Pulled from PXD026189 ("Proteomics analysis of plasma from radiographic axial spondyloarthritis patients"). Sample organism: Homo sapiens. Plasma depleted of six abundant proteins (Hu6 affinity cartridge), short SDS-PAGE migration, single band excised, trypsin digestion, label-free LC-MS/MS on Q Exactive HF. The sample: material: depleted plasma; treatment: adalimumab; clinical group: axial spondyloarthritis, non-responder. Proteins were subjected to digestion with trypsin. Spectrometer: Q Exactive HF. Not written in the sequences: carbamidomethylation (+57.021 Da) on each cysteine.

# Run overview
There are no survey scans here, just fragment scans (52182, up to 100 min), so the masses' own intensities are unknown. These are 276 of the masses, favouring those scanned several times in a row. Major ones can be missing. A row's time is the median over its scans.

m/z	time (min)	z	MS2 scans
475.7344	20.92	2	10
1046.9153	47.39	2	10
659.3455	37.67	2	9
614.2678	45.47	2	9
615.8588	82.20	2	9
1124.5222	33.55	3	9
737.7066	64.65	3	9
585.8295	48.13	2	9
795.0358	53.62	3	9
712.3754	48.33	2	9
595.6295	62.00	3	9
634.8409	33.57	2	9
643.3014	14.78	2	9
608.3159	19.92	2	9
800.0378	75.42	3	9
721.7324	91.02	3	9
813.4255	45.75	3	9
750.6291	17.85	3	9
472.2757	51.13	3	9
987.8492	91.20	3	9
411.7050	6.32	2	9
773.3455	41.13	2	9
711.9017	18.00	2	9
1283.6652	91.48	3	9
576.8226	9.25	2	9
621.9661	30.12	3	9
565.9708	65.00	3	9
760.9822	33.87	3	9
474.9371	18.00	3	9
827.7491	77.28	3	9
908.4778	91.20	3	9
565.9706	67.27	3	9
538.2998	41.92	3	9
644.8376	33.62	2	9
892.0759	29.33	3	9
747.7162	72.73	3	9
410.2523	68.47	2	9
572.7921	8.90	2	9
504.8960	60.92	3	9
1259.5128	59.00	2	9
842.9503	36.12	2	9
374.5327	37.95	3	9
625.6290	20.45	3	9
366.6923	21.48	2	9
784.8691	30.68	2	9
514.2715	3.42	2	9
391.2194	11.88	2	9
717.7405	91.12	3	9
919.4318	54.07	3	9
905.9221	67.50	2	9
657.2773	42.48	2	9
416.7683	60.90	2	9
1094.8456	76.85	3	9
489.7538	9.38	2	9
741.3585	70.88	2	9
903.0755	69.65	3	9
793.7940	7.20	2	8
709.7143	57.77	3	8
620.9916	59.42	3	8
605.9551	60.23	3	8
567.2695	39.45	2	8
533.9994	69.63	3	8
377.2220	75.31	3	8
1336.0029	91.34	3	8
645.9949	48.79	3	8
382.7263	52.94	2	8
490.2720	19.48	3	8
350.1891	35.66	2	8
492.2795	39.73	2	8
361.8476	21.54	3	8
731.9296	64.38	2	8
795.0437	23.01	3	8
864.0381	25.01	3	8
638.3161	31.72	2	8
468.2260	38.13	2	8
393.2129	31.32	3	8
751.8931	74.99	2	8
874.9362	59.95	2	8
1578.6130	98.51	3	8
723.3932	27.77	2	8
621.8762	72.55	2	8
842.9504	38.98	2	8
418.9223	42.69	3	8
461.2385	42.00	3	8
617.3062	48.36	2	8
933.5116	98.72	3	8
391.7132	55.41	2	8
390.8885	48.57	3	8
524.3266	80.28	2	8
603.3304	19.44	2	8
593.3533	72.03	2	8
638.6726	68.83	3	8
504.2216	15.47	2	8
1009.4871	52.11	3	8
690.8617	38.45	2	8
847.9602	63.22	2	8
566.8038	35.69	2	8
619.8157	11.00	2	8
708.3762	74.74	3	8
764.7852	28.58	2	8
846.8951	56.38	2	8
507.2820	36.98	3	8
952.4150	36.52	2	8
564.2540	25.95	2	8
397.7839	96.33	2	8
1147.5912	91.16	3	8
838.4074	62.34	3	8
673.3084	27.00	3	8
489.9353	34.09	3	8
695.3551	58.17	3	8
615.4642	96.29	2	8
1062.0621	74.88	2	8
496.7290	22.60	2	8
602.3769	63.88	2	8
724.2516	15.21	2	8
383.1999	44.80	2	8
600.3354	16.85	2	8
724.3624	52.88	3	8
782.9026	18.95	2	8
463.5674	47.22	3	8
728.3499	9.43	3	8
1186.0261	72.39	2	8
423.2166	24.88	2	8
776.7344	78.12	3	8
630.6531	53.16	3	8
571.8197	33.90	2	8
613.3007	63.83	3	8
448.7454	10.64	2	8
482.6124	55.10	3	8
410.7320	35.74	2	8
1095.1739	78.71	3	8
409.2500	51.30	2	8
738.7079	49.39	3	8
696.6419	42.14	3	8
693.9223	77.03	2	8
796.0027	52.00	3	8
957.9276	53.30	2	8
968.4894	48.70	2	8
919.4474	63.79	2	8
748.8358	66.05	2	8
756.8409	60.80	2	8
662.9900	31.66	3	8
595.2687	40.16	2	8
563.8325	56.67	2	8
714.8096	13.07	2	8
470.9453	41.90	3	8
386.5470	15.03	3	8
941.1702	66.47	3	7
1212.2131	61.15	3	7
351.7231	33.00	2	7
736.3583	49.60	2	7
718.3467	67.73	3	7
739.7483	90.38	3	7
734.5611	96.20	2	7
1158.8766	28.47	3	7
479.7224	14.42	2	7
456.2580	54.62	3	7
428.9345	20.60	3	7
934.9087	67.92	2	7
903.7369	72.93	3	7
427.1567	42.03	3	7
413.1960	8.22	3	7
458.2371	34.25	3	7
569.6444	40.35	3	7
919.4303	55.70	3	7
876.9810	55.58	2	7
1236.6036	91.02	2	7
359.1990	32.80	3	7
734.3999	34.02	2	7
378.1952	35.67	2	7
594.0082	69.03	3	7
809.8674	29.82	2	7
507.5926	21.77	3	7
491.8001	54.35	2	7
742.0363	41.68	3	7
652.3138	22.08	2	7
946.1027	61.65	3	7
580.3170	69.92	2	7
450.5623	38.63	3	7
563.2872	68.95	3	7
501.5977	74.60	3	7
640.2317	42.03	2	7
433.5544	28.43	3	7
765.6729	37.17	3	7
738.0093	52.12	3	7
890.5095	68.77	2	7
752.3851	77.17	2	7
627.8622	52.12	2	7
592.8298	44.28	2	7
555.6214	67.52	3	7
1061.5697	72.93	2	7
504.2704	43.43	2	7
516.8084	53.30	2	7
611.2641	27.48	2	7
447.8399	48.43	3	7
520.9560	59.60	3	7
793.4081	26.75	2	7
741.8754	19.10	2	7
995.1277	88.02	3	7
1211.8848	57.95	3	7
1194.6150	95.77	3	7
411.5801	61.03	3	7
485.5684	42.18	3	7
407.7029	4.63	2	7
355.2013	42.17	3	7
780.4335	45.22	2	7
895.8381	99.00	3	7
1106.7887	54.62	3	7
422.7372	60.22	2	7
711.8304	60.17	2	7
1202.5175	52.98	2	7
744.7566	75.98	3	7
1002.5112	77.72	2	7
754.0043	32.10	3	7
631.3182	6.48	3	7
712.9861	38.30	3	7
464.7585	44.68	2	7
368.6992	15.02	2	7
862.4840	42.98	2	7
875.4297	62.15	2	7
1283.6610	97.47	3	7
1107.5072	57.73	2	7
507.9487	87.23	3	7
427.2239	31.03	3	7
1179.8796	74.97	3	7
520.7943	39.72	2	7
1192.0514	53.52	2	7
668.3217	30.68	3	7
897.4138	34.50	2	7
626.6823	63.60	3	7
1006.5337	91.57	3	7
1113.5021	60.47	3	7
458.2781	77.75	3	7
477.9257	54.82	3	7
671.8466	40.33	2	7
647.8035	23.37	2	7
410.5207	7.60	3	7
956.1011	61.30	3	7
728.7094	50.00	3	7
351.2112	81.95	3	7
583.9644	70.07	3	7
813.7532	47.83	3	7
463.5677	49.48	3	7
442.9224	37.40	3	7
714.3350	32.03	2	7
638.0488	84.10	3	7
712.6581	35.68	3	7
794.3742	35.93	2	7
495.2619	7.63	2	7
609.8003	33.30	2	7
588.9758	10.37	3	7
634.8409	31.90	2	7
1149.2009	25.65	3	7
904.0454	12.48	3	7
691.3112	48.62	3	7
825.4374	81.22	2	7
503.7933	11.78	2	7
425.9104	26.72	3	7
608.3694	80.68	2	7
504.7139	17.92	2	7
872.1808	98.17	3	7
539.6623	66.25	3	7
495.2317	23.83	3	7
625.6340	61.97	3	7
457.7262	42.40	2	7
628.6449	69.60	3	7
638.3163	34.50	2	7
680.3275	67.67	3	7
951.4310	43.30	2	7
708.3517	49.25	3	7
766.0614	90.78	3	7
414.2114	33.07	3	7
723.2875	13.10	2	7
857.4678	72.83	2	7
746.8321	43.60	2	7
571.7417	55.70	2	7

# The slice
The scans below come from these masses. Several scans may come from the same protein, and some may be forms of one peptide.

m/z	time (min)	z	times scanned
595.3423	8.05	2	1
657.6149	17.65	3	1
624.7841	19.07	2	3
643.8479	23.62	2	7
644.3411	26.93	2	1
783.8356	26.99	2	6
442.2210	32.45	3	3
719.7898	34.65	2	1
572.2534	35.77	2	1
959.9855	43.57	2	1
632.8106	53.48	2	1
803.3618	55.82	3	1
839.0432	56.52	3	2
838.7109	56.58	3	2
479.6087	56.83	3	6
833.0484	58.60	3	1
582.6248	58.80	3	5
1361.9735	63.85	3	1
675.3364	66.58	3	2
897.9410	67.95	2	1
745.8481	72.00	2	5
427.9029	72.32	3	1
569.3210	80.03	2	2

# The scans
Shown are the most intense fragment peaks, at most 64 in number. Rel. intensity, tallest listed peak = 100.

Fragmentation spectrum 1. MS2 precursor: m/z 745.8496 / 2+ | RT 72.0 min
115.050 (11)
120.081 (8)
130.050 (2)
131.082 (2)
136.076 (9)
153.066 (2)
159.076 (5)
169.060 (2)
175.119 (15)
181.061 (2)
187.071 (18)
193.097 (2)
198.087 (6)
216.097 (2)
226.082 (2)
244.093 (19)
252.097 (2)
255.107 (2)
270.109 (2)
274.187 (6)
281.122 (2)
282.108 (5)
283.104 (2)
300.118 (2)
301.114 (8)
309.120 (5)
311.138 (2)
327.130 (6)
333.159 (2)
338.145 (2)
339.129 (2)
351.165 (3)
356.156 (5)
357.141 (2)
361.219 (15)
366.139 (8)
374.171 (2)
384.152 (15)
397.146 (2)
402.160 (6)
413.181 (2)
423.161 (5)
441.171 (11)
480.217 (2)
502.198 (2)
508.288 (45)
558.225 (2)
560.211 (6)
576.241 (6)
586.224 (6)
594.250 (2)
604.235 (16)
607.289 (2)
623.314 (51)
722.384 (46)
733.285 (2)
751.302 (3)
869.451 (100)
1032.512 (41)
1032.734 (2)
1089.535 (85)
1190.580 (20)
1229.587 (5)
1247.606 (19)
Fragment matches: 175.119 (y1), 274.187 (y2), 361.219 (y3), 508.288 (y4), 623.314 (y5), 722.384 (y6), 869.451 (y7), 1032.512 (y8), 1089.535 (y9), 1190.580 (y10), 1247.606 (y11), 115.050 (b2), 244.093 (b3), 301.114 (b4), 402.160 (b5), 1229.587 (y11-H2O), 226.082 (b3-H2O), 283.104 (b4-H2O), 384.152 (b5-H2O), 441.171 (b6-H2O), 604.235 (b7-H2O), 751.302 (b8-H2O), 216.097 (a3), 131.082 (internal-GT-CO), 159.076 (internal-GT), 169.060 (internal-GE-H2O), 187.071 (internal-GE), 311.138 (internal-YF), 120.081 (imm(F)), 136.076 (imm(Y))
Putative peptide: GGEGTGYFVDFSVR (prob. 99%)

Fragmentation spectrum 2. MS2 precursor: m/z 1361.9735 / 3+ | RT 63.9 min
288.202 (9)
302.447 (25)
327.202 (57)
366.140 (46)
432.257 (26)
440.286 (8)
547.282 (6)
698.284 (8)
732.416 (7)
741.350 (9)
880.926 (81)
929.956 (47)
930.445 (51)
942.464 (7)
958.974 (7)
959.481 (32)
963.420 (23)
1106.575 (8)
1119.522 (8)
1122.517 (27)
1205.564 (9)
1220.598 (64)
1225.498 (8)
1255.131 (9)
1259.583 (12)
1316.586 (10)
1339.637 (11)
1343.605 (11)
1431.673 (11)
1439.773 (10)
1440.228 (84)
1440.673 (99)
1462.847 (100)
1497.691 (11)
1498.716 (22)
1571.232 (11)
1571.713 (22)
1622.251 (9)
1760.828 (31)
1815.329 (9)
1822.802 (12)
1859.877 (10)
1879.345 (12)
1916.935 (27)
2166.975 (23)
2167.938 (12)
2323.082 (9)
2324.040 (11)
Fragment matches: 741.350 (y6), 1122.517 (y9), 1259.583 (y10), 1316.586 (y11), 1760.828 (y15), 880.926 (y15^2), 1916.935 (y17), 958.974 (y17^2), 1440.673 (y25^2), 1571.713 (y27^2), 1822.802 (y31^2), 1879.345 (y32^2), 327.202 (b3), 440.286 (b4), 942.464 (b8), 2167.938 (b18), 2324.040 (b20), 1431.673 (y25-H2O^2)
Putative peptide: NLVINCEVFDPQ[Deamidated]EHENIN[Deamidated]GVPPHLGHPFHWGGHER (prob. 50%) or NLVINCEVFDPQEHEN[Deamidated]IN[Deamidated]GVPPHLGHPFHWGGHER (prob. 35%)
The fragments leave the site open.

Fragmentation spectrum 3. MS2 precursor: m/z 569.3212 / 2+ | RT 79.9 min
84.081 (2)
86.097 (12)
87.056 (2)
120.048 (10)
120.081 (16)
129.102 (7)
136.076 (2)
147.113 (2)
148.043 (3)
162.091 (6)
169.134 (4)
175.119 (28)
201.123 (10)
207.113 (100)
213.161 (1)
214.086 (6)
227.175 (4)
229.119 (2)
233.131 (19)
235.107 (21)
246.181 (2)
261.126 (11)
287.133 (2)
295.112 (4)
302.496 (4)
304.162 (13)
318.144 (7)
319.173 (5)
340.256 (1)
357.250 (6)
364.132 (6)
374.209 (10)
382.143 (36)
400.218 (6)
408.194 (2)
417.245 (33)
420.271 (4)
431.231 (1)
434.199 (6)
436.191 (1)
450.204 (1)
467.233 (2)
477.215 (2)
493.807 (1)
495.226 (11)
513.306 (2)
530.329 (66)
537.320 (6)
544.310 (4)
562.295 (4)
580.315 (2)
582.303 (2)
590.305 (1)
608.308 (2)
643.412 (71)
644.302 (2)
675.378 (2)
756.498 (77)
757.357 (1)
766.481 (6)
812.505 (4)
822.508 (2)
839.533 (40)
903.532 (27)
Fragment matches: 175.119 (y1), 304.162 (y2), 417.245 (y3), 530.329 (y4), 643.412 (y5), 756.498 (y6), 903.532 (y7), 235.107 (b2), 382.143 (b3), 495.226 (b4), 608.308 (b5), 287.133 (y2-NH3), 400.218 (y3-NH3), 513.306 (y4-NH3), 839.533 (y7-CH4SO), 318.144 (b3-CH4SO), 364.132 (b3-H2O), 431.231 (b4-CH4SO), 477.215 (b4-H2O), 544.310 (b5-CH4SO), 590.305 (b5-H2O), 207.113 (a2), 467.233 (a4), 580.315 (a5), 537.320 (prec-CH4SO^2), 227.175 (internal-LL), 233.131 (internal-M[Oxidation]L-CO), 261.126 (internal-M[Oxidation]L), 295.112 (internal-FM[Oxidation]), 374.209 (internal-M[Oxidation]LL), 408.194 (internal-FM[Oxidation]L), 86.097 (imm(L/I)), 120.081 (imm(F))
Putative peptide: SFM[Oxidation]LLILER (prob. 99%)

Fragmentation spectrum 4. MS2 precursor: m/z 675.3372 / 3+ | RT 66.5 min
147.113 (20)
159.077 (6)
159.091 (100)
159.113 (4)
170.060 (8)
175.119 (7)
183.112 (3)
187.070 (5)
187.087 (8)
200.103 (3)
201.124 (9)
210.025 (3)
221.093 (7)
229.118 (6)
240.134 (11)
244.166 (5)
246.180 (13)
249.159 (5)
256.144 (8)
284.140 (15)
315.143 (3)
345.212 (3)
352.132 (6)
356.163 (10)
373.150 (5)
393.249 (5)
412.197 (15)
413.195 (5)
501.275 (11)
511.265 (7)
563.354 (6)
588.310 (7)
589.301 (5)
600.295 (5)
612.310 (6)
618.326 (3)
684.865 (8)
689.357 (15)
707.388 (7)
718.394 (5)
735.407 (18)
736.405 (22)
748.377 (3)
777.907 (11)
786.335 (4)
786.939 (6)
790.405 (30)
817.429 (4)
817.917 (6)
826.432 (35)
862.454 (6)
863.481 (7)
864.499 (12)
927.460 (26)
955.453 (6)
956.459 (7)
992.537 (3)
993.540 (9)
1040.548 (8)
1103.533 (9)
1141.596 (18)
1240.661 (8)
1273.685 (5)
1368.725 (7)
Fragment matches: 175.119 (y1), 501.275 (y4), 588.310 (y5), 689.357 (y6), 790.405 (y7), 927.460 (y8), 1040.548 (y9), 1141.596 (y10), 1240.661 (y11), 1368.725 (y12), 684.865 (y12^2), 777.907 (y13^2), 826.432 (y14^2), 187.070 (b2), 373.150 (b3), 817.429 (y14-H2O^2), 817.917 (y14-NH3^2), 159.077 (a2), 183.112 (internal-VT-H2O), 201.124 (internal-VT), 256.144 (internal-WP-CO), 284.140 (internal-WP), 315.143 (internal-WQ), 412.197 (internal-PWQ), 511.265 (internal-PWQV), 612.310 (internal-PWQVT), 159.091 (imm(W))
Putative peptide: GEWPWQVTLHTTSPTQR (prob. 99%)

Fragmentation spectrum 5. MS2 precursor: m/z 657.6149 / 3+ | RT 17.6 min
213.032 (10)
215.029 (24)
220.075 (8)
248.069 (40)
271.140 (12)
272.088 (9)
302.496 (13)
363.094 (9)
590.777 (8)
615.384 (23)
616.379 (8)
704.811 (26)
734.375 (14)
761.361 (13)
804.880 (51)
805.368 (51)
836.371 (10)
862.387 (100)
Fragment matches: 734.375 (y7), 704.811 (y12^2), 761.361 (y13^2), 804.880 (y14^2), 862.387 (y15^2), 248.069 (b2), 363.094 (b3), 220.075 (a2)
Putative peptide: SCDSLNN[Deamidated]RCEGSSVQTR (prob. 25%) or SCDSLN[Deamidated]NRCEGSSVQTR (prob. 10%)
The fragments leave the site open.

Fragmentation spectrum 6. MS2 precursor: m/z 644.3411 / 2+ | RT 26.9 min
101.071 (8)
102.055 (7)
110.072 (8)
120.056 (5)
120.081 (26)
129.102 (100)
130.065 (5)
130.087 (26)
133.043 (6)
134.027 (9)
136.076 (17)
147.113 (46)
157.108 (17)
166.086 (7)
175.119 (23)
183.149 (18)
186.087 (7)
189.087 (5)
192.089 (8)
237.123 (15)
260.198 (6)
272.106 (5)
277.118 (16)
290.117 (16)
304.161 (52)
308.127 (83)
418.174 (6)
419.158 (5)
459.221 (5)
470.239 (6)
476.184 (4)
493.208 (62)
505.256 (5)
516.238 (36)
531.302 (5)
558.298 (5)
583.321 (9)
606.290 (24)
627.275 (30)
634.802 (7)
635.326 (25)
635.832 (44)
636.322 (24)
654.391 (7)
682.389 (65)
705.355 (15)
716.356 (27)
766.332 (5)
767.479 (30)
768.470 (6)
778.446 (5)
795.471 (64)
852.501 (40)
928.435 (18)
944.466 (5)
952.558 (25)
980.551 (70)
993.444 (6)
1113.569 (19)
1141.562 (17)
Fragment matches: 147.113 (y1), 493.208 (y4), 606.290 (y5), 705.355 (y6), 470.239 (b4), 583.321 (b5), 682.389 (b6), 795.471 (b7), 852.501 (b8), 1141.562 (b10), 129.102 (y1-H2O), 130.087 (y1-NH3), 290.117 (y2-NH3), 418.174 (y3-H2O), 419.158 (y3-NH3), 476.184 (y4-NH3), 1113.569 (y10-H2O), 778.446 (b7-NH3), 654.391 (a6), 767.479 (a7), 635.326 (prec-H2O^2), 635.832 (prec-NH3^2), 102.055 (imm(E)), 133.043 (imm(C(cam)))
Putative peptide: RPSEIVIGQ[Deamidated]CK (prob. 95%)

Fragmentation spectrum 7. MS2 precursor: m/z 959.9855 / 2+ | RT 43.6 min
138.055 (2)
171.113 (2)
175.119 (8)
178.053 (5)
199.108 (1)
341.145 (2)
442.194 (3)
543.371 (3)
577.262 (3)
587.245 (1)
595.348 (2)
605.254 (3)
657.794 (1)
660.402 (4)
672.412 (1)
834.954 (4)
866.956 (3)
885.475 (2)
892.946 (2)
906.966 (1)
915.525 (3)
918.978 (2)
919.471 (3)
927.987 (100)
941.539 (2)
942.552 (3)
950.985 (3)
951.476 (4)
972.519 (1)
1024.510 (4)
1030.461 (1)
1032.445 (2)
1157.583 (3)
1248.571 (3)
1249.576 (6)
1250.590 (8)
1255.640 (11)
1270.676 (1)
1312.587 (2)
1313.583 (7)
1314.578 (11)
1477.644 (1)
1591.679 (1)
Fragment matches: 175.119 (y1), 543.371 (y4), 672.412 (y5), 866.956 (y15^2), 885.475 (y7-NH3), 972.519 (y8-NH3), 1157.583 (y10-NH3), 1270.676 (y11-NH3), 834.954 (y15-CH4SO^2), 927.987 (prec-CH4SO^2), 950.985 (prec-H2O^2), 951.476 (prec-NH3^2)
Putative peptide: GEVQAM[Oxidation]LGQSTEELRVR (prob. 90%)

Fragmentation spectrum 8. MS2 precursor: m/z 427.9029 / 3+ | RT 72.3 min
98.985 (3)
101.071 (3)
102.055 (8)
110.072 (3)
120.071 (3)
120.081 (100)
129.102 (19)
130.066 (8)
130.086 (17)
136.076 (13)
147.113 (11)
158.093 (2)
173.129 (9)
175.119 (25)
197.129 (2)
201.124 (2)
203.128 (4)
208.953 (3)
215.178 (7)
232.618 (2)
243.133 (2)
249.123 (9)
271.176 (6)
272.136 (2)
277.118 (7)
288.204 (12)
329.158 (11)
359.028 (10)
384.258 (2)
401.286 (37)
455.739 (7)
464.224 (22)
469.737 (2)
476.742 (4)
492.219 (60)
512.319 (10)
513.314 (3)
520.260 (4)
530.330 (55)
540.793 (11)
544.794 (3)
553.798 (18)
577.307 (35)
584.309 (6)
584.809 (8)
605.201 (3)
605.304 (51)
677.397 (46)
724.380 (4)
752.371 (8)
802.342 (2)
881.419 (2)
Fragment matches: 175.119 (y1), 288.204 (y2), 401.286 (y3), 530.330 (y4), 677.397 (y5), 272.136 (b2), 329.158 (b3), 492.219 (b4), 605.304 (b5), 752.371 (b6), 881.419 (b7), 158.093 (y1-NH3), 271.176 (y2-NH3), 384.258 (y3-NH3), 512.319 (y4-H2O), 464.224 (a4), 577.307 (a5), 724.380 (a6), 243.133 (internal-Q[Deamidated]L), 249.123 (internal-FQ[Deamidated]-CO), 277.118 (internal-FQ[Deamidated]), 120.081 (imm(F)), 136.076 (imm(Y))
Putative peptide: RDGYLFQ[Deamidated]LLR (prob. 99%)

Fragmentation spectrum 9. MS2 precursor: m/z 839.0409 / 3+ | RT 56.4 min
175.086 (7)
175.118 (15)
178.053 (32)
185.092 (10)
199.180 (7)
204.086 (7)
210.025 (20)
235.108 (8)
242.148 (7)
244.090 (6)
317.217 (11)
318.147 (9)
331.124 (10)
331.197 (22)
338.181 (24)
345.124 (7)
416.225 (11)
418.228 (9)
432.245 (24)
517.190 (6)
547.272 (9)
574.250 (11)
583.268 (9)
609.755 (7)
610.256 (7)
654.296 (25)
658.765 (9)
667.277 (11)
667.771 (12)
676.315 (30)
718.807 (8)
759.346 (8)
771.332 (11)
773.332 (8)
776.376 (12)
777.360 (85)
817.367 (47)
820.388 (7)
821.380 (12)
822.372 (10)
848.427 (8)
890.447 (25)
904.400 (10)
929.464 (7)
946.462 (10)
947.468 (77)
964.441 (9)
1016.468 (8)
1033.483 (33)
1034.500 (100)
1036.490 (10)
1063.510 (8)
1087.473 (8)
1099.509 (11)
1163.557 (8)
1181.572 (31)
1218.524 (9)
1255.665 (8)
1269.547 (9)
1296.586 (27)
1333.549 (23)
Fragment matches: 317.217 (y3), 432.245 (y4), 547.272 (y5), 676.315 (y6), 777.360 (y7), 890.447 (y8), 947.468 (y9), 1034.500 (y10), 1181.572 (y11), 1296.586 (y12), 318.147 (b3), 583.268 (b5), 654.296 (b6), 817.367 (b7), 904.400 (b8), 574.250 (b10^2), 1218.524 (b11), 609.755 (b11^2), 1333.549 (b12), 667.277 (b12^2), 759.346 (y7-H2O), 929.464 (y9-H2O), 1163.557 (y11-H2O), 1269.547 (b12-CH4SO), 658.765 (b12-NH3^2), 235.108 (internal-AY), 242.148 (internal-IQ), 331.124 (internal-SEN), 610.256 (b11^2 isotope)
Putative peptide: M[Oxidation]GIQHAYSENADFSGLTEDN[Deamidated]GLK selected as M+1 (prob. 90%)

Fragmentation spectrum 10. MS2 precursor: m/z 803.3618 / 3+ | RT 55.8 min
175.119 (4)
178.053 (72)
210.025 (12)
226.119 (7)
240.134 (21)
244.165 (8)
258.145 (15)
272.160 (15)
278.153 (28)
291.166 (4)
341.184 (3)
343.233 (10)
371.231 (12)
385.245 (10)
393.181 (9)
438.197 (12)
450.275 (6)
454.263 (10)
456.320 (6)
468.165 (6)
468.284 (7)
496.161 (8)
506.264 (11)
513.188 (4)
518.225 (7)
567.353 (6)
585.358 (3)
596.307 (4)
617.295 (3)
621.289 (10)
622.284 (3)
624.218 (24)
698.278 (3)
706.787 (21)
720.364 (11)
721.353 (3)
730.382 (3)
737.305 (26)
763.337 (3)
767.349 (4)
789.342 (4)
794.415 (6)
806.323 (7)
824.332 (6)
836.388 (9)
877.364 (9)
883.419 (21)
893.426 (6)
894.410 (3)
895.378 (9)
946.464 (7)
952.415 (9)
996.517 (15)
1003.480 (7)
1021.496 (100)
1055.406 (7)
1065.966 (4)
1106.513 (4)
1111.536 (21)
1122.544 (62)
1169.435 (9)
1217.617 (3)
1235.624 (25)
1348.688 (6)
Fragment matches: 278.153 (y2), 393.181 (y3), 506.264 (y4), 621.289 (y5), 720.364 (y6), 883.419 (y7), 996.517 (y8), 1111.536 (y9), 836.388 (y14^2), 496.161 (b4), 624.218 (b5), 737.305 (b6), 824.332 (b7), 895.378 (b8), 1055.406 (b9), 1169.435 (b10), 706.787 (b12^2), 763.337 (b13^2), 894.410 (b15^2), 1065.966 (b18^2), 806.323 (b7-H2O), 877.364 (b8-H2O), 698.278 (b12-NH3^2), 468.165 (a4), 272.160 (internal-ISA), 513.188 (internal-CSHQ)
Putative peptide: [Gln->pyro-Glu]-QCSHQISACNKDIYVDLDMK (prob. 99%)
Likely interfering peptide: M[Oxidation]LADAPPQDPSCCSGALYYGSK, 3+, precursor 802.01. Ions: 291.166 (y3), 518.225 (b5), 617.295 (y5), 730.382 (y6)

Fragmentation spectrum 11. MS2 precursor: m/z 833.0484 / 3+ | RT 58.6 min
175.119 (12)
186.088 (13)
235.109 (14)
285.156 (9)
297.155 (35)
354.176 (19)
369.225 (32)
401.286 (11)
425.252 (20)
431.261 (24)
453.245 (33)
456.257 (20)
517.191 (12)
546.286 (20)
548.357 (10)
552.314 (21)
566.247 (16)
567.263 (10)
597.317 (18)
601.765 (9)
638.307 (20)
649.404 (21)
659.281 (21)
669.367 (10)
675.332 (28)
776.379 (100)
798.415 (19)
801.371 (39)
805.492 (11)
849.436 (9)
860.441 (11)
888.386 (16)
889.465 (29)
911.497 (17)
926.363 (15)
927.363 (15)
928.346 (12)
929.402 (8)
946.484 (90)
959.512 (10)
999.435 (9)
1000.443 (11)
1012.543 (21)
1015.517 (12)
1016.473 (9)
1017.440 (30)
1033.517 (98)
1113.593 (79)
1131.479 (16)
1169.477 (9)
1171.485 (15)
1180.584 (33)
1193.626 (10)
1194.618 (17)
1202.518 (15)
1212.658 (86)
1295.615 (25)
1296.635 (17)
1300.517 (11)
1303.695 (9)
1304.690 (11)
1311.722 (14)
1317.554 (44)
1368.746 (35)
Fragment matches: 431.261 (y4), 546.286 (y5), 675.332 (y6), 776.379 (y7), 889.465 (y8), 946.484 (y9), 1033.517 (y10), 1180.584 (y11), 1295.615 (y12), 638.307 (b6), 801.371 (b7), 1017.440 (b9), 1131.479 (b10), 566.247 (b10^2), 1202.518 (b11), 601.765 (b11^2), 1317.554 (b12), 659.281 (b12^2), 1015.517 (y10-H2O), 999.435 (b9-H2O), 1300.517 (b12-NH3), 186.088 (internal-NA), 235.109 (internal-AY), 285.156 (internal-NGL)
Putative peptide: MGIQHAYSENADFSGLTEDNGLK (prob. 99%)

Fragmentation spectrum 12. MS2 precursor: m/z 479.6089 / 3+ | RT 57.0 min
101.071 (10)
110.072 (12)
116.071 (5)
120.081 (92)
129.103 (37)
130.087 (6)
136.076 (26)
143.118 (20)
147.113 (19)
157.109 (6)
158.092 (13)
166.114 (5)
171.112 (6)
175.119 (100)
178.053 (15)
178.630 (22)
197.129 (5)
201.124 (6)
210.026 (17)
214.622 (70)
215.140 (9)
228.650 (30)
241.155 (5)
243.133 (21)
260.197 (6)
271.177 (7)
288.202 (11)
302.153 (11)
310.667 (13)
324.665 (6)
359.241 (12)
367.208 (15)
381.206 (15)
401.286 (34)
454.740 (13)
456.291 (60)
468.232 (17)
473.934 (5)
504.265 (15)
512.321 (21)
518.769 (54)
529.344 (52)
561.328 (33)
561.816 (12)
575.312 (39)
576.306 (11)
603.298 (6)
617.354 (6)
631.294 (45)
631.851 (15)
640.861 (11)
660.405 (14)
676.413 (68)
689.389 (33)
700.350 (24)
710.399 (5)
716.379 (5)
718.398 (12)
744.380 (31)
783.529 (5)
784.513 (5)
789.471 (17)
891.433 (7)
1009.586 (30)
Against scan 8, this peptide measures about 155.12 Da heavier. The peaks in common include that scan's y1, y2 and y3.
Fragment matches: 175.119 (y1), 288.202 (y2), 401.286 (y3), 529.344 (y4), 676.413 (y5), 1009.586 (y8), 640.861 (y10^2), 157.109 (b2^2), 214.622 (b3^2), 243.133 (b4^2), 324.665 (b5^2), 381.206 (b6^2), 454.740 (b7^2), 518.769 (b8^2), 575.312 (b9^2), 631.851 (b10^2), 158.092 (y1-NH3), 271.177 (y2-NH3), 512.321 (y4-NH3), 468.232 (b4-NH3), 631.294 (b5-NH3), 744.380 (b6-NH3), 473.934 (prec-NH3^3), 101.071 (imm(Q)), 120.081 (imm(F)), 136.076 (imm(Y))
Putative peptide: RRDGYLFQLLR (prob. 99%)

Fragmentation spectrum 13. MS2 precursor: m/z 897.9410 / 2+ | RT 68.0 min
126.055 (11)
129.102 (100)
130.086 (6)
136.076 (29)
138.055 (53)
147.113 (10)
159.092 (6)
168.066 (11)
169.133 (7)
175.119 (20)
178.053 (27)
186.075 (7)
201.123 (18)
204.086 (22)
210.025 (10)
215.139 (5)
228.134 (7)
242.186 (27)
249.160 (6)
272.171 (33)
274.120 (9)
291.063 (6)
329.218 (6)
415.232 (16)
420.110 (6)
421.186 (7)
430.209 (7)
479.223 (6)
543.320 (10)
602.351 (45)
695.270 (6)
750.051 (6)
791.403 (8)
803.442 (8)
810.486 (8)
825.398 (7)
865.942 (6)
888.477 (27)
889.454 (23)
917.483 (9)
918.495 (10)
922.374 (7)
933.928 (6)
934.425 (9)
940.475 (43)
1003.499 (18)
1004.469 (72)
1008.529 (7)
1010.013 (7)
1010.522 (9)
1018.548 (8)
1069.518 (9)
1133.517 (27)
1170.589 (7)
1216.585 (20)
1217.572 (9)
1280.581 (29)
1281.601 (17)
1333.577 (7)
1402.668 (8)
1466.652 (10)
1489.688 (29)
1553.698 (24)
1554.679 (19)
Fragment matches: 175.119 (y1), 695.270 (y5), 1004.469 (y8), 1133.517 (y9), 1280.581 (y10), 1466.652 (y11), 1553.698 (y12), 242.186 (b2), 329.218 (b3), 791.403 (b6), 888.477 (b7), 940.475 (y8-CH4SO), 1069.518 (y9-CH4SO), 1216.585 (y10-CH4SO), 1402.668 (y11-CH4SO), 1489.688 (y12-CH4SO), 865.942 (prec-CH4SO^2), 421.186 (internal-SWF), 159.092 (imm(W))
Putative peptide: LKSWFEPLVEDM[Oxidation]Q[Deamidated]R (prob. 95%)

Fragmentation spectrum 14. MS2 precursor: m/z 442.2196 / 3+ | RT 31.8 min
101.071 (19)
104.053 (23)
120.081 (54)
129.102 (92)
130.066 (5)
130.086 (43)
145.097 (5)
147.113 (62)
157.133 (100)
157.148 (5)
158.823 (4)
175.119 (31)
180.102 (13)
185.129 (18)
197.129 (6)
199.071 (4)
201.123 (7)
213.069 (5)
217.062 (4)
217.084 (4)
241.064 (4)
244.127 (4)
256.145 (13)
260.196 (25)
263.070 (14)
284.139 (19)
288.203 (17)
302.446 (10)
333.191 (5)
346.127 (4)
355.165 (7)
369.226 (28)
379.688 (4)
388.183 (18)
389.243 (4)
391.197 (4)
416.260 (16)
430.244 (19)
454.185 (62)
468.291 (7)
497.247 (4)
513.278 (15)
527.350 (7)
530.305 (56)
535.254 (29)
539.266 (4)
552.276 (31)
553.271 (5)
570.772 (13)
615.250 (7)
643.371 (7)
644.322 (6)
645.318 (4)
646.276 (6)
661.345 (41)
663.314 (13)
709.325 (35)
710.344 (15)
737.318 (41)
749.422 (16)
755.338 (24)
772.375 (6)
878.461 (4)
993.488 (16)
Fragment matches: 147.113 (y1), 260.196 (y2), 389.243 (y3), 749.422 (y6), 878.461 (y7), 993.488 (y8), 497.247 (y8^2), 570.772 (y9^2), 185.129 (b2), 129.102 (y1-H2O), 130.086 (y1-NH3), 157.133 (a2), 346.127 (internal-DET), 104.053 (imm(M))
Putative peptide: ALM[Oxidation]DETMKELK (prob. 90%)
Likely interfering peptide: KDSGFQMNQLR, 3+, precursor 441.89. Ions: 175.119 (y1), 244.127 (b2), 288.203 (y2), 388.183 (b4), 416.260 (y3), 530.305 (y4), 535.254 (b5), 661.345 (y5)

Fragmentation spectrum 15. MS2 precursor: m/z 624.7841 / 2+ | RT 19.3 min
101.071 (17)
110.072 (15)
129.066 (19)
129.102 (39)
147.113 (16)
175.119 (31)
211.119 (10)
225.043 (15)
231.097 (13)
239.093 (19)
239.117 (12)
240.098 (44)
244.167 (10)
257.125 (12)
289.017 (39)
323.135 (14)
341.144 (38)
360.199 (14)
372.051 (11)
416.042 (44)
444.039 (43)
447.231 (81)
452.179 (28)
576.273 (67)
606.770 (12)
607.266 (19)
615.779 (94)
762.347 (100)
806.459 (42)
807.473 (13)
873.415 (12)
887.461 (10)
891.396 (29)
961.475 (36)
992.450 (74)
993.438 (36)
Fragment matches: 175.119 (y1), 360.199 (y3), 447.231 (y4), 576.273 (y5), 762.347 (y6), 891.396 (y7), 992.450 (y8), 257.125 (b2), 239.117 (b2-H2O), 240.098 (b2-NH3), 341.144 (b3-NH3), 101.071 (a1), 615.779 (prec-H2O^2), 231.097 (internal-TE)
Putative peptide: QQTEWQ[Deamidated]SGQR (prob. 99%)

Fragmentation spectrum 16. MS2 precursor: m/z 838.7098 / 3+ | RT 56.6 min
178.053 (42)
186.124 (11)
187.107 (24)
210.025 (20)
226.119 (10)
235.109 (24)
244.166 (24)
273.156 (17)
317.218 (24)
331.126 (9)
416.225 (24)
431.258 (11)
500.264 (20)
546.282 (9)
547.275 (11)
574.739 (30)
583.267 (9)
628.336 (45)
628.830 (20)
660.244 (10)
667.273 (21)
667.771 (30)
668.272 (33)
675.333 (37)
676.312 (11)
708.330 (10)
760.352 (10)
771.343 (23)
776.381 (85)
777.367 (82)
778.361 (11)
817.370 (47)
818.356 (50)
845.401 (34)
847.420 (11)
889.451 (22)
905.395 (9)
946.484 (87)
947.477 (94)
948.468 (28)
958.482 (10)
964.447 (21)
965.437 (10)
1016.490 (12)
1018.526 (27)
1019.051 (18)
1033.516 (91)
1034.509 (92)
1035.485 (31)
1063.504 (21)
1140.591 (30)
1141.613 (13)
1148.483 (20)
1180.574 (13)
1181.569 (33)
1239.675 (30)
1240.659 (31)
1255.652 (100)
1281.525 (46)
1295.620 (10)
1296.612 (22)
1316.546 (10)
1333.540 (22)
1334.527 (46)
Against scan 11, the neutral mass is about 16.98 Da heavier. The peaks in common include scan 11's y5, y6, y7, y8, y9, y10, y11 and y12. Moved by the same mass, divided by the ion's charge: scan 11's b10 to 1148.483, b10^2 to 574.739, b12 to 1334.527, b12^2 to 667.771.
Fragment matches: 317.218 (y3), 431.258 (y4), 546.282 (y5), 675.333 (y6), 776.381 (y7), 889.451 (y8), 946.484 (y9), 1033.516 (y10), 1180.574 (y11), 1295.620 (y12), 583.267 (b5), 817.370 (b7), 1148.483 (b10), 574.739 (b10^2), 1334.527 (b12), 667.771 (b12^2), 1016.490 (y10-NH3), 1316.546 (b12-H2O), 668.272 (b12^2 isotope)
Putative peptide: M[Oxidation]GIQHAYSEN[Deamidated]ADFSGLTEDNGLK (prob. 80%) or M[Oxidation]GIQ[Deamidated]HAYSENADFSGLTEDNGLK (prob. 10%)
The fragments leave the site open.

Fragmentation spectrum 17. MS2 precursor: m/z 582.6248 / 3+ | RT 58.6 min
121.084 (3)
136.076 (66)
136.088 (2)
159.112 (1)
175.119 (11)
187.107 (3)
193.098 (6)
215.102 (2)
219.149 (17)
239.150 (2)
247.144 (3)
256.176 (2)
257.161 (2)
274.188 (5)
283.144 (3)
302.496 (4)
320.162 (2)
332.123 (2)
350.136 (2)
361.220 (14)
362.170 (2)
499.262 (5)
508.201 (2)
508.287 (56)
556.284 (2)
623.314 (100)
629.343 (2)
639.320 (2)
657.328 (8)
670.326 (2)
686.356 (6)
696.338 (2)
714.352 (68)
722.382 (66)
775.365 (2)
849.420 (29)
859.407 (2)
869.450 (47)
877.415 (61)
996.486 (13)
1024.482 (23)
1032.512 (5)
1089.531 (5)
Relative to scan 1, the neutral mass is about 255.17 Da heavier. Shared peaks include scan 1's y2, y3, y4, y5, y6, y7, y8 and y9. Moved by the same mass: scan 1's b3 to 499.262 (b5 here), b4 to 556.284 (b6 here), b5 to 657.328 (b7 here).
Fragment matches: 175.119 (y1), 274.188 (y2), 361.220 (y3), 508.287 (y4), 623.314 (y5), 722.382 (y6), 869.450 (y7), 1032.512 (y8), 1089.531 (y9), 256.176 (b2), 499.262 (b5), 556.284 (b6), 657.328 (b7), 714.352 (b8), 877.415 (b9), 1024.482 (b10), 257.161 (y2-NH3), 239.150 (b2-NH3), 639.320 (b7-H2O), 320.162 (b7-H2O^2), 696.338 (b8-H2O), 859.407 (b9-H2O), 686.356 (a8), 849.420 (a9), 996.486 (a10), 159.112 (internal-SV-CO), 187.107 (internal-SV), 215.102 (internal-VD), 219.149 (internal-FV-CO), 247.144 (internal-FV), 332.123 (internal-DFS-H2O), 350.136 (internal-DFS), 362.170 (internal-FVD), 136.076 (imm(Y))
Putative peptide: VRGGEGTGYFVDFSVR (prob. 99%)

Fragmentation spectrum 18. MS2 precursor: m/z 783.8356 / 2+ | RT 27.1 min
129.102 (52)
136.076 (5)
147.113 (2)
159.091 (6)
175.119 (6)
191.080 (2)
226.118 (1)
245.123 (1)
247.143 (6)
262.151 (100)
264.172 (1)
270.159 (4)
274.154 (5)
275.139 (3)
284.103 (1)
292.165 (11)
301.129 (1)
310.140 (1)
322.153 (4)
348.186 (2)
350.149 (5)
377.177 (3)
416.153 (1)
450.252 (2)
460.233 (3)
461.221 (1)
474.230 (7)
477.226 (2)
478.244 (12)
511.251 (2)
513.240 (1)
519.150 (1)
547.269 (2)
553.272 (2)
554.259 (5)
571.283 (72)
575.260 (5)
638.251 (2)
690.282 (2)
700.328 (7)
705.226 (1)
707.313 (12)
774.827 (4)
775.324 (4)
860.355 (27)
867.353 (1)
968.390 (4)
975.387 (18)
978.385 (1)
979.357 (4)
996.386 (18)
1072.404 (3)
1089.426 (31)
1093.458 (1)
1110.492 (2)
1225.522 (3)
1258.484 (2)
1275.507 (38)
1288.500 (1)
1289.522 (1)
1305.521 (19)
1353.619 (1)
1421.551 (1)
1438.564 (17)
Fragment matches: 175.119 (y1), 262.151 (y2), 377.177 (y3), 474.230 (y4), 571.283 (y5), 700.328 (y6), 860.355 (y7), 975.387 (y8), 1089.426 (y9), 1275.507 (y10), 638.251 (y10^2), 1438.564 (y11), 292.165 (b2), 478.244 (b3), 707.313 (b5), 996.386 (b7), 1305.521 (b10), 245.123 (y2-NH3), 553.272 (y5-H2O), 554.259 (y5-NH3), 1072.404 (y9-NH3), 1258.484 (y10-NH3), 1421.551 (y11-NH3), 274.154 (b2-H2O), 275.139 (b2-NH3), 460.233 (b3-H2O), 461.221 (b3-NH3), 575.260 (b4-NH3), 690.282 (b5-NH3), 978.385 (b7-H2O), 979.357 (b7-NH3), 1288.500 (b10-NH3), 264.172 (a2), 450.252 (a3), 968.390 (a7), 774.827 (prec-H2O^2), 775.324 (prec-NH3^2), 301.129 (internal-WN), 310.140 (internal-PPD), 322.153 (internal-YW-CO), 350.149 (internal-YW), 416.153 (internal-WND), 519.150 (internal-NDCE), 136.076 (imm(Y)), 159.091 (imm(W))
Putative peptide: KYWNDCEPPDSR (prob. 99%)

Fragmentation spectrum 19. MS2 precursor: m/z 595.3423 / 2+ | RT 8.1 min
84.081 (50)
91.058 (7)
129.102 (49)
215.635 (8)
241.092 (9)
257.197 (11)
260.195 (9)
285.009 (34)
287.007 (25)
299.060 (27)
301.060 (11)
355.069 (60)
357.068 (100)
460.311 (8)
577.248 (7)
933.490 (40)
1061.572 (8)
Fragment matches: 260.195 (y2), 460.311 (y4), 933.490 (y9), 1061.572 (y10), 257.197 (b2), 129.102 (y1-H2O), 84.081 (imm(K-NH3))
Putative peptide: KKAETGDTVLK (prob. 90%)

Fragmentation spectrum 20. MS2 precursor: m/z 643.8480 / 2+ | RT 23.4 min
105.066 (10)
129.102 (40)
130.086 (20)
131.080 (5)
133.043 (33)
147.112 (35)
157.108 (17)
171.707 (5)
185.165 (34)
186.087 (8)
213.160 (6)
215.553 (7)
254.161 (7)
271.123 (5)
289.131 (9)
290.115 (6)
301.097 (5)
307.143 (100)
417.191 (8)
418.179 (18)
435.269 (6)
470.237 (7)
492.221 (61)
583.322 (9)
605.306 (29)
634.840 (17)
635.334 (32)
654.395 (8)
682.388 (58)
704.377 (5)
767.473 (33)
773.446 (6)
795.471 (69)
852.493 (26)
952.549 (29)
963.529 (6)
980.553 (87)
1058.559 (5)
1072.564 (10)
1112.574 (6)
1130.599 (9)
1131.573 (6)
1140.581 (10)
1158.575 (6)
Compared with scan 6, the neutral mass is about 0.99 Da lighter. Shared peaks include that scan's b4, b5, b6, b7, b8 and y1. Shifted by that mass: that scan's b10 to 1140.581, y4 to 492.221, y5 to 605.306, y6 to 704.377.
Fragment matches: 147.112 (y1), 307.143 (y2), 492.221 (y4), 605.306 (y5), 704.377 (y6), 254.161 (b2), 470.237 (b4), 583.322 (b5), 682.388 (b6), 795.471 (b7), 852.493 (b8), 980.553 (b9), 1140.581 (b10), 129.102 (y1-H2O), 130.086 (y1-NH3), 289.131 (y2-H2O), 290.115 (y2-NH3), 417.191 (y3-H2O), 418.179 (y3-NH3), 1112.574 (y10-H2O), 963.529 (b9-NH3), 654.395 (a6), 767.473 (a7), 634.840 (prec-H2O^2), 635.334 (prec-NH3^2), 185.165 (internal-IV-CO), 186.087 (internal-GQ), 213.160 (internal-IV), 133.043 (imm(C(cam)))
Putative peptide: RPSEIVIGQCK (prob. 99%)

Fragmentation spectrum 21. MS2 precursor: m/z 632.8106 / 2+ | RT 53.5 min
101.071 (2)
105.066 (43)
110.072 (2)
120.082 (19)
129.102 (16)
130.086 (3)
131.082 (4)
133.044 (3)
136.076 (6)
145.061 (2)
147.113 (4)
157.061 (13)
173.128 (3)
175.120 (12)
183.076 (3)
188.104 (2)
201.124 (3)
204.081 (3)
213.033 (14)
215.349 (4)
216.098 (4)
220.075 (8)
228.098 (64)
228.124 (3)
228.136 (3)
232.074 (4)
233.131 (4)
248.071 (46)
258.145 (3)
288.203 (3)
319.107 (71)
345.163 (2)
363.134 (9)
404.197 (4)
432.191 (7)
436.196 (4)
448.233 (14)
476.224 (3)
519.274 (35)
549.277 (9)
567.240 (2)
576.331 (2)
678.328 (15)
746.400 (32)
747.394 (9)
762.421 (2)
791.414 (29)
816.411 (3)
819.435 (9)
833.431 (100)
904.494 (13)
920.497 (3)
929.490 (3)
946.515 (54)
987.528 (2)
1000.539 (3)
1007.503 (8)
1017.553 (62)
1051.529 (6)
Fragment matches: 175.120 (y1), 288.203 (y2), 448.233 (y3), 519.274 (y4), 746.400 (y6), 833.431 (y7), 946.515 (y8), 1017.553 (y9), 248.071 (b2), 319.107 (b3), 432.191 (b4), 816.411 (y7-NH3), 929.490 (y8-NH3), 220.075 (a2), 404.197 (a4), 173.128 (internal-LS-CO), 201.124 (internal-LS), 204.081 (internal-CA-CO), 228.136 (internal-NL), 232.074 (internal-CA), 345.163 (internal-CAL), 133.044 (imm(C(cam)))
Putative peptide: SCALSNLACIR (prob. 99%)

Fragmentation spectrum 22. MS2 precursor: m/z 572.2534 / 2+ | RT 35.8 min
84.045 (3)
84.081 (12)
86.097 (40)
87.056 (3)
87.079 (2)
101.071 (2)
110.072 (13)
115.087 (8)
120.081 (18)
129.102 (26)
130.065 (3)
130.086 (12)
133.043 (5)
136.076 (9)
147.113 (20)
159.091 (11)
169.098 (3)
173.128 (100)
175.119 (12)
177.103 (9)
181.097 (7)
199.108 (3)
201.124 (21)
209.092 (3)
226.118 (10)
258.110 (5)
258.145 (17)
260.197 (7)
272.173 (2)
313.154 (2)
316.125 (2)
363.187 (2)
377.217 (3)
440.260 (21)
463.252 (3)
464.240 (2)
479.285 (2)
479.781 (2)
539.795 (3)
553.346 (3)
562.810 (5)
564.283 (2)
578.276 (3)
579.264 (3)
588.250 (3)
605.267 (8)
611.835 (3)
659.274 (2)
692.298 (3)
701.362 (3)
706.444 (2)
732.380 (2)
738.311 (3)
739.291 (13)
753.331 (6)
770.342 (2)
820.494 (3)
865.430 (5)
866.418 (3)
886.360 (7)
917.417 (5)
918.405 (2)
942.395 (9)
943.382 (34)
Fragment matches: 147.113 (y1), 363.187 (y3), 464.240 (y4), 579.264 (y5), 739.291 (y6), 886.360 (y7), 943.382 (y8), 201.124 (b2), 258.145 (b3), 129.102 (y1-H2O), 130.086 (y1-NH3), 173.128 (a2), 84.081 (imm(K-NH3)), 86.097 (imm(L/I)), 120.081 (imm(F)), 133.043 (imm(C(cam)))
Putative peptide: SLGFCDTTN[Deamidated]K (prob. 98%)

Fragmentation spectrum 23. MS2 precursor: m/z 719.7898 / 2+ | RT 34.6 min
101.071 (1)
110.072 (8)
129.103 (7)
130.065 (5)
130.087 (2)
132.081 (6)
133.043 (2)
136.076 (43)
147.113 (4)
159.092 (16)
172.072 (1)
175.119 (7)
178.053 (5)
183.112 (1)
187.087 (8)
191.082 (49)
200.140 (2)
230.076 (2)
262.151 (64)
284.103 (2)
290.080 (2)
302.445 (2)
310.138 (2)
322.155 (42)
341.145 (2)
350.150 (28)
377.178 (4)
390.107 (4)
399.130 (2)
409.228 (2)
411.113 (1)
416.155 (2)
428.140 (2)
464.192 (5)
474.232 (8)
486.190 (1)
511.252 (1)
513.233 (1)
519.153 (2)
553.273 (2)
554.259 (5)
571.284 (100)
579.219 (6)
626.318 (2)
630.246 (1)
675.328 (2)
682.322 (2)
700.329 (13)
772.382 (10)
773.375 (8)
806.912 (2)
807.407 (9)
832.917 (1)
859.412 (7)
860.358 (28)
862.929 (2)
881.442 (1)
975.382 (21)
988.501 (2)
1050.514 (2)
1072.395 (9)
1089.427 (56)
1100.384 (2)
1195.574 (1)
Compared with scan 18, the neutral mass is about 128.09 Da lighter. Recurring here: scan 18's y2, y3, y4, y5, y6, y7, y8 and y9. Shifted by that mass: scan 18's b3 to 350.150 (b2 here), b5 to 579.219 (b4 here).
Fragment matches: 175.119 (y1), 262.151 (y2), 377.178 (y3), 474.232 (y4), 571.284 (y5), 700.329 (y6), 860.358 (y7), 975.382 (y8), 1089.427 (y9), 350.150 (b2), 464.192 (b3), 579.219 (b4), 553.273 (y5-H2O), 554.259 (y5-NH3), 682.322 (y6-H2O), 1072.395 (y9-NH3), 322.155 (a2), 230.076 (internal-ND), 290.080 (internal-CE), 310.138 (internal-PPD), 390.107 (internal-NDC), 416.155 (internal-WND), 519.153 (internal-NDCE), 133.043 (imm(C(cam))), 136.076 (imm(Y)), 159.092 (imm(W))
Putative peptide: YWNDCEPPDSR (prob. 99%)

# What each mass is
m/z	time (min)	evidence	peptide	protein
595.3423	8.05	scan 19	KKAETGDTVLK	VCAM1
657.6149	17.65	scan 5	SCDSLNN[Deamidated]RCEGSSVQTR (only a guess)	THBS1, if the peptide is right
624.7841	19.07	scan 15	QQTEWQ[Deamidated]SGQR	APOE
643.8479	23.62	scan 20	RPSEIVIGQCK	HRG
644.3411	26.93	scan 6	RPSEIVIGQ[Deamidated]CK	HRG
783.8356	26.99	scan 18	KYWNDCEPPDSR	HRG
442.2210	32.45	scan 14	ALM[Oxidation]DETMKELK	APOE
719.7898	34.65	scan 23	YWNDCEPPDSR	HRG
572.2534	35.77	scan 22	SLGFCDTTN[Deamidated]K	C1QA
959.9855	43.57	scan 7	GEVQAM[Oxidation]LGQSTEELRVR	APOE
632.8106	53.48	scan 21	SCALSNLACIR	F11
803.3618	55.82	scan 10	[Gln->pyro-Glu]-QCSHQISACNKDIYVDLDMK	F11
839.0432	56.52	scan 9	M[Oxidation]GIQHAYSENADFSGLTEDN[Deamidated]GLK selected as M+1	SERPINA7
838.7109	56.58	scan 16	M[Oxidation]GIQHAYSEN[Deamidated]ADFSGLTEDNGLK (site uncertain)	SERPINA7
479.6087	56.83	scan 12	RRDGYLFQLLR	HRG
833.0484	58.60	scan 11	MGIQHAYSENADFSGLTEDNGLK	SERPINA7
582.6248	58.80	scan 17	VRGGEGTGYFVDFSVR	HRG
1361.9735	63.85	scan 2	NLVINCEVFDPQ[Deamidated]EHENIN[Deamidated]GVPPHLGHPFHWGGHER (site uncertain)	HRG
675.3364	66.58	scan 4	GEWPWQVTLHTTSPTQR	F11
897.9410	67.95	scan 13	LKSWFEPLVEDM[Oxidation]Q[Deamidated]R	APOE
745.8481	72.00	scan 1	GGEGTGYFVDFSVR	HRG
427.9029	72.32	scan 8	RDGYLFQ[Deamidated]LLR	HRG
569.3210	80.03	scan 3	SFM[Oxidation]LLILER	SERPINA7

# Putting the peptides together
- Scans 1, 2, 6, 8, 12, 17, 18, 20 and 23: 8 peptides of Histidine-rich glycoprotein (HRG, P04196). These scans cover residues 42-52, 84-106, 186-201 and 236-270 of its 525 residues.
- Scans 3, 9, 11 and 16: 2 peptides of Thyroxine-binding globulin (SERPINA7, P05543). These scans cover residues 323-345 and 390-398 of its 415 residues.
- Scans 4, 10 and 21: 3 peptides of Coagulation factor XI (F11, P03951). These scans cover residues 102-121, 192-202 and 397-413 of its 625 residues.
- Scans 7, 13, 14 and 15: 4 peptides of Apolipoprotein E (APOE, P02649). These scans cover residues 34-43, 80-90, 138-154 and 279-292 of its 317 residues.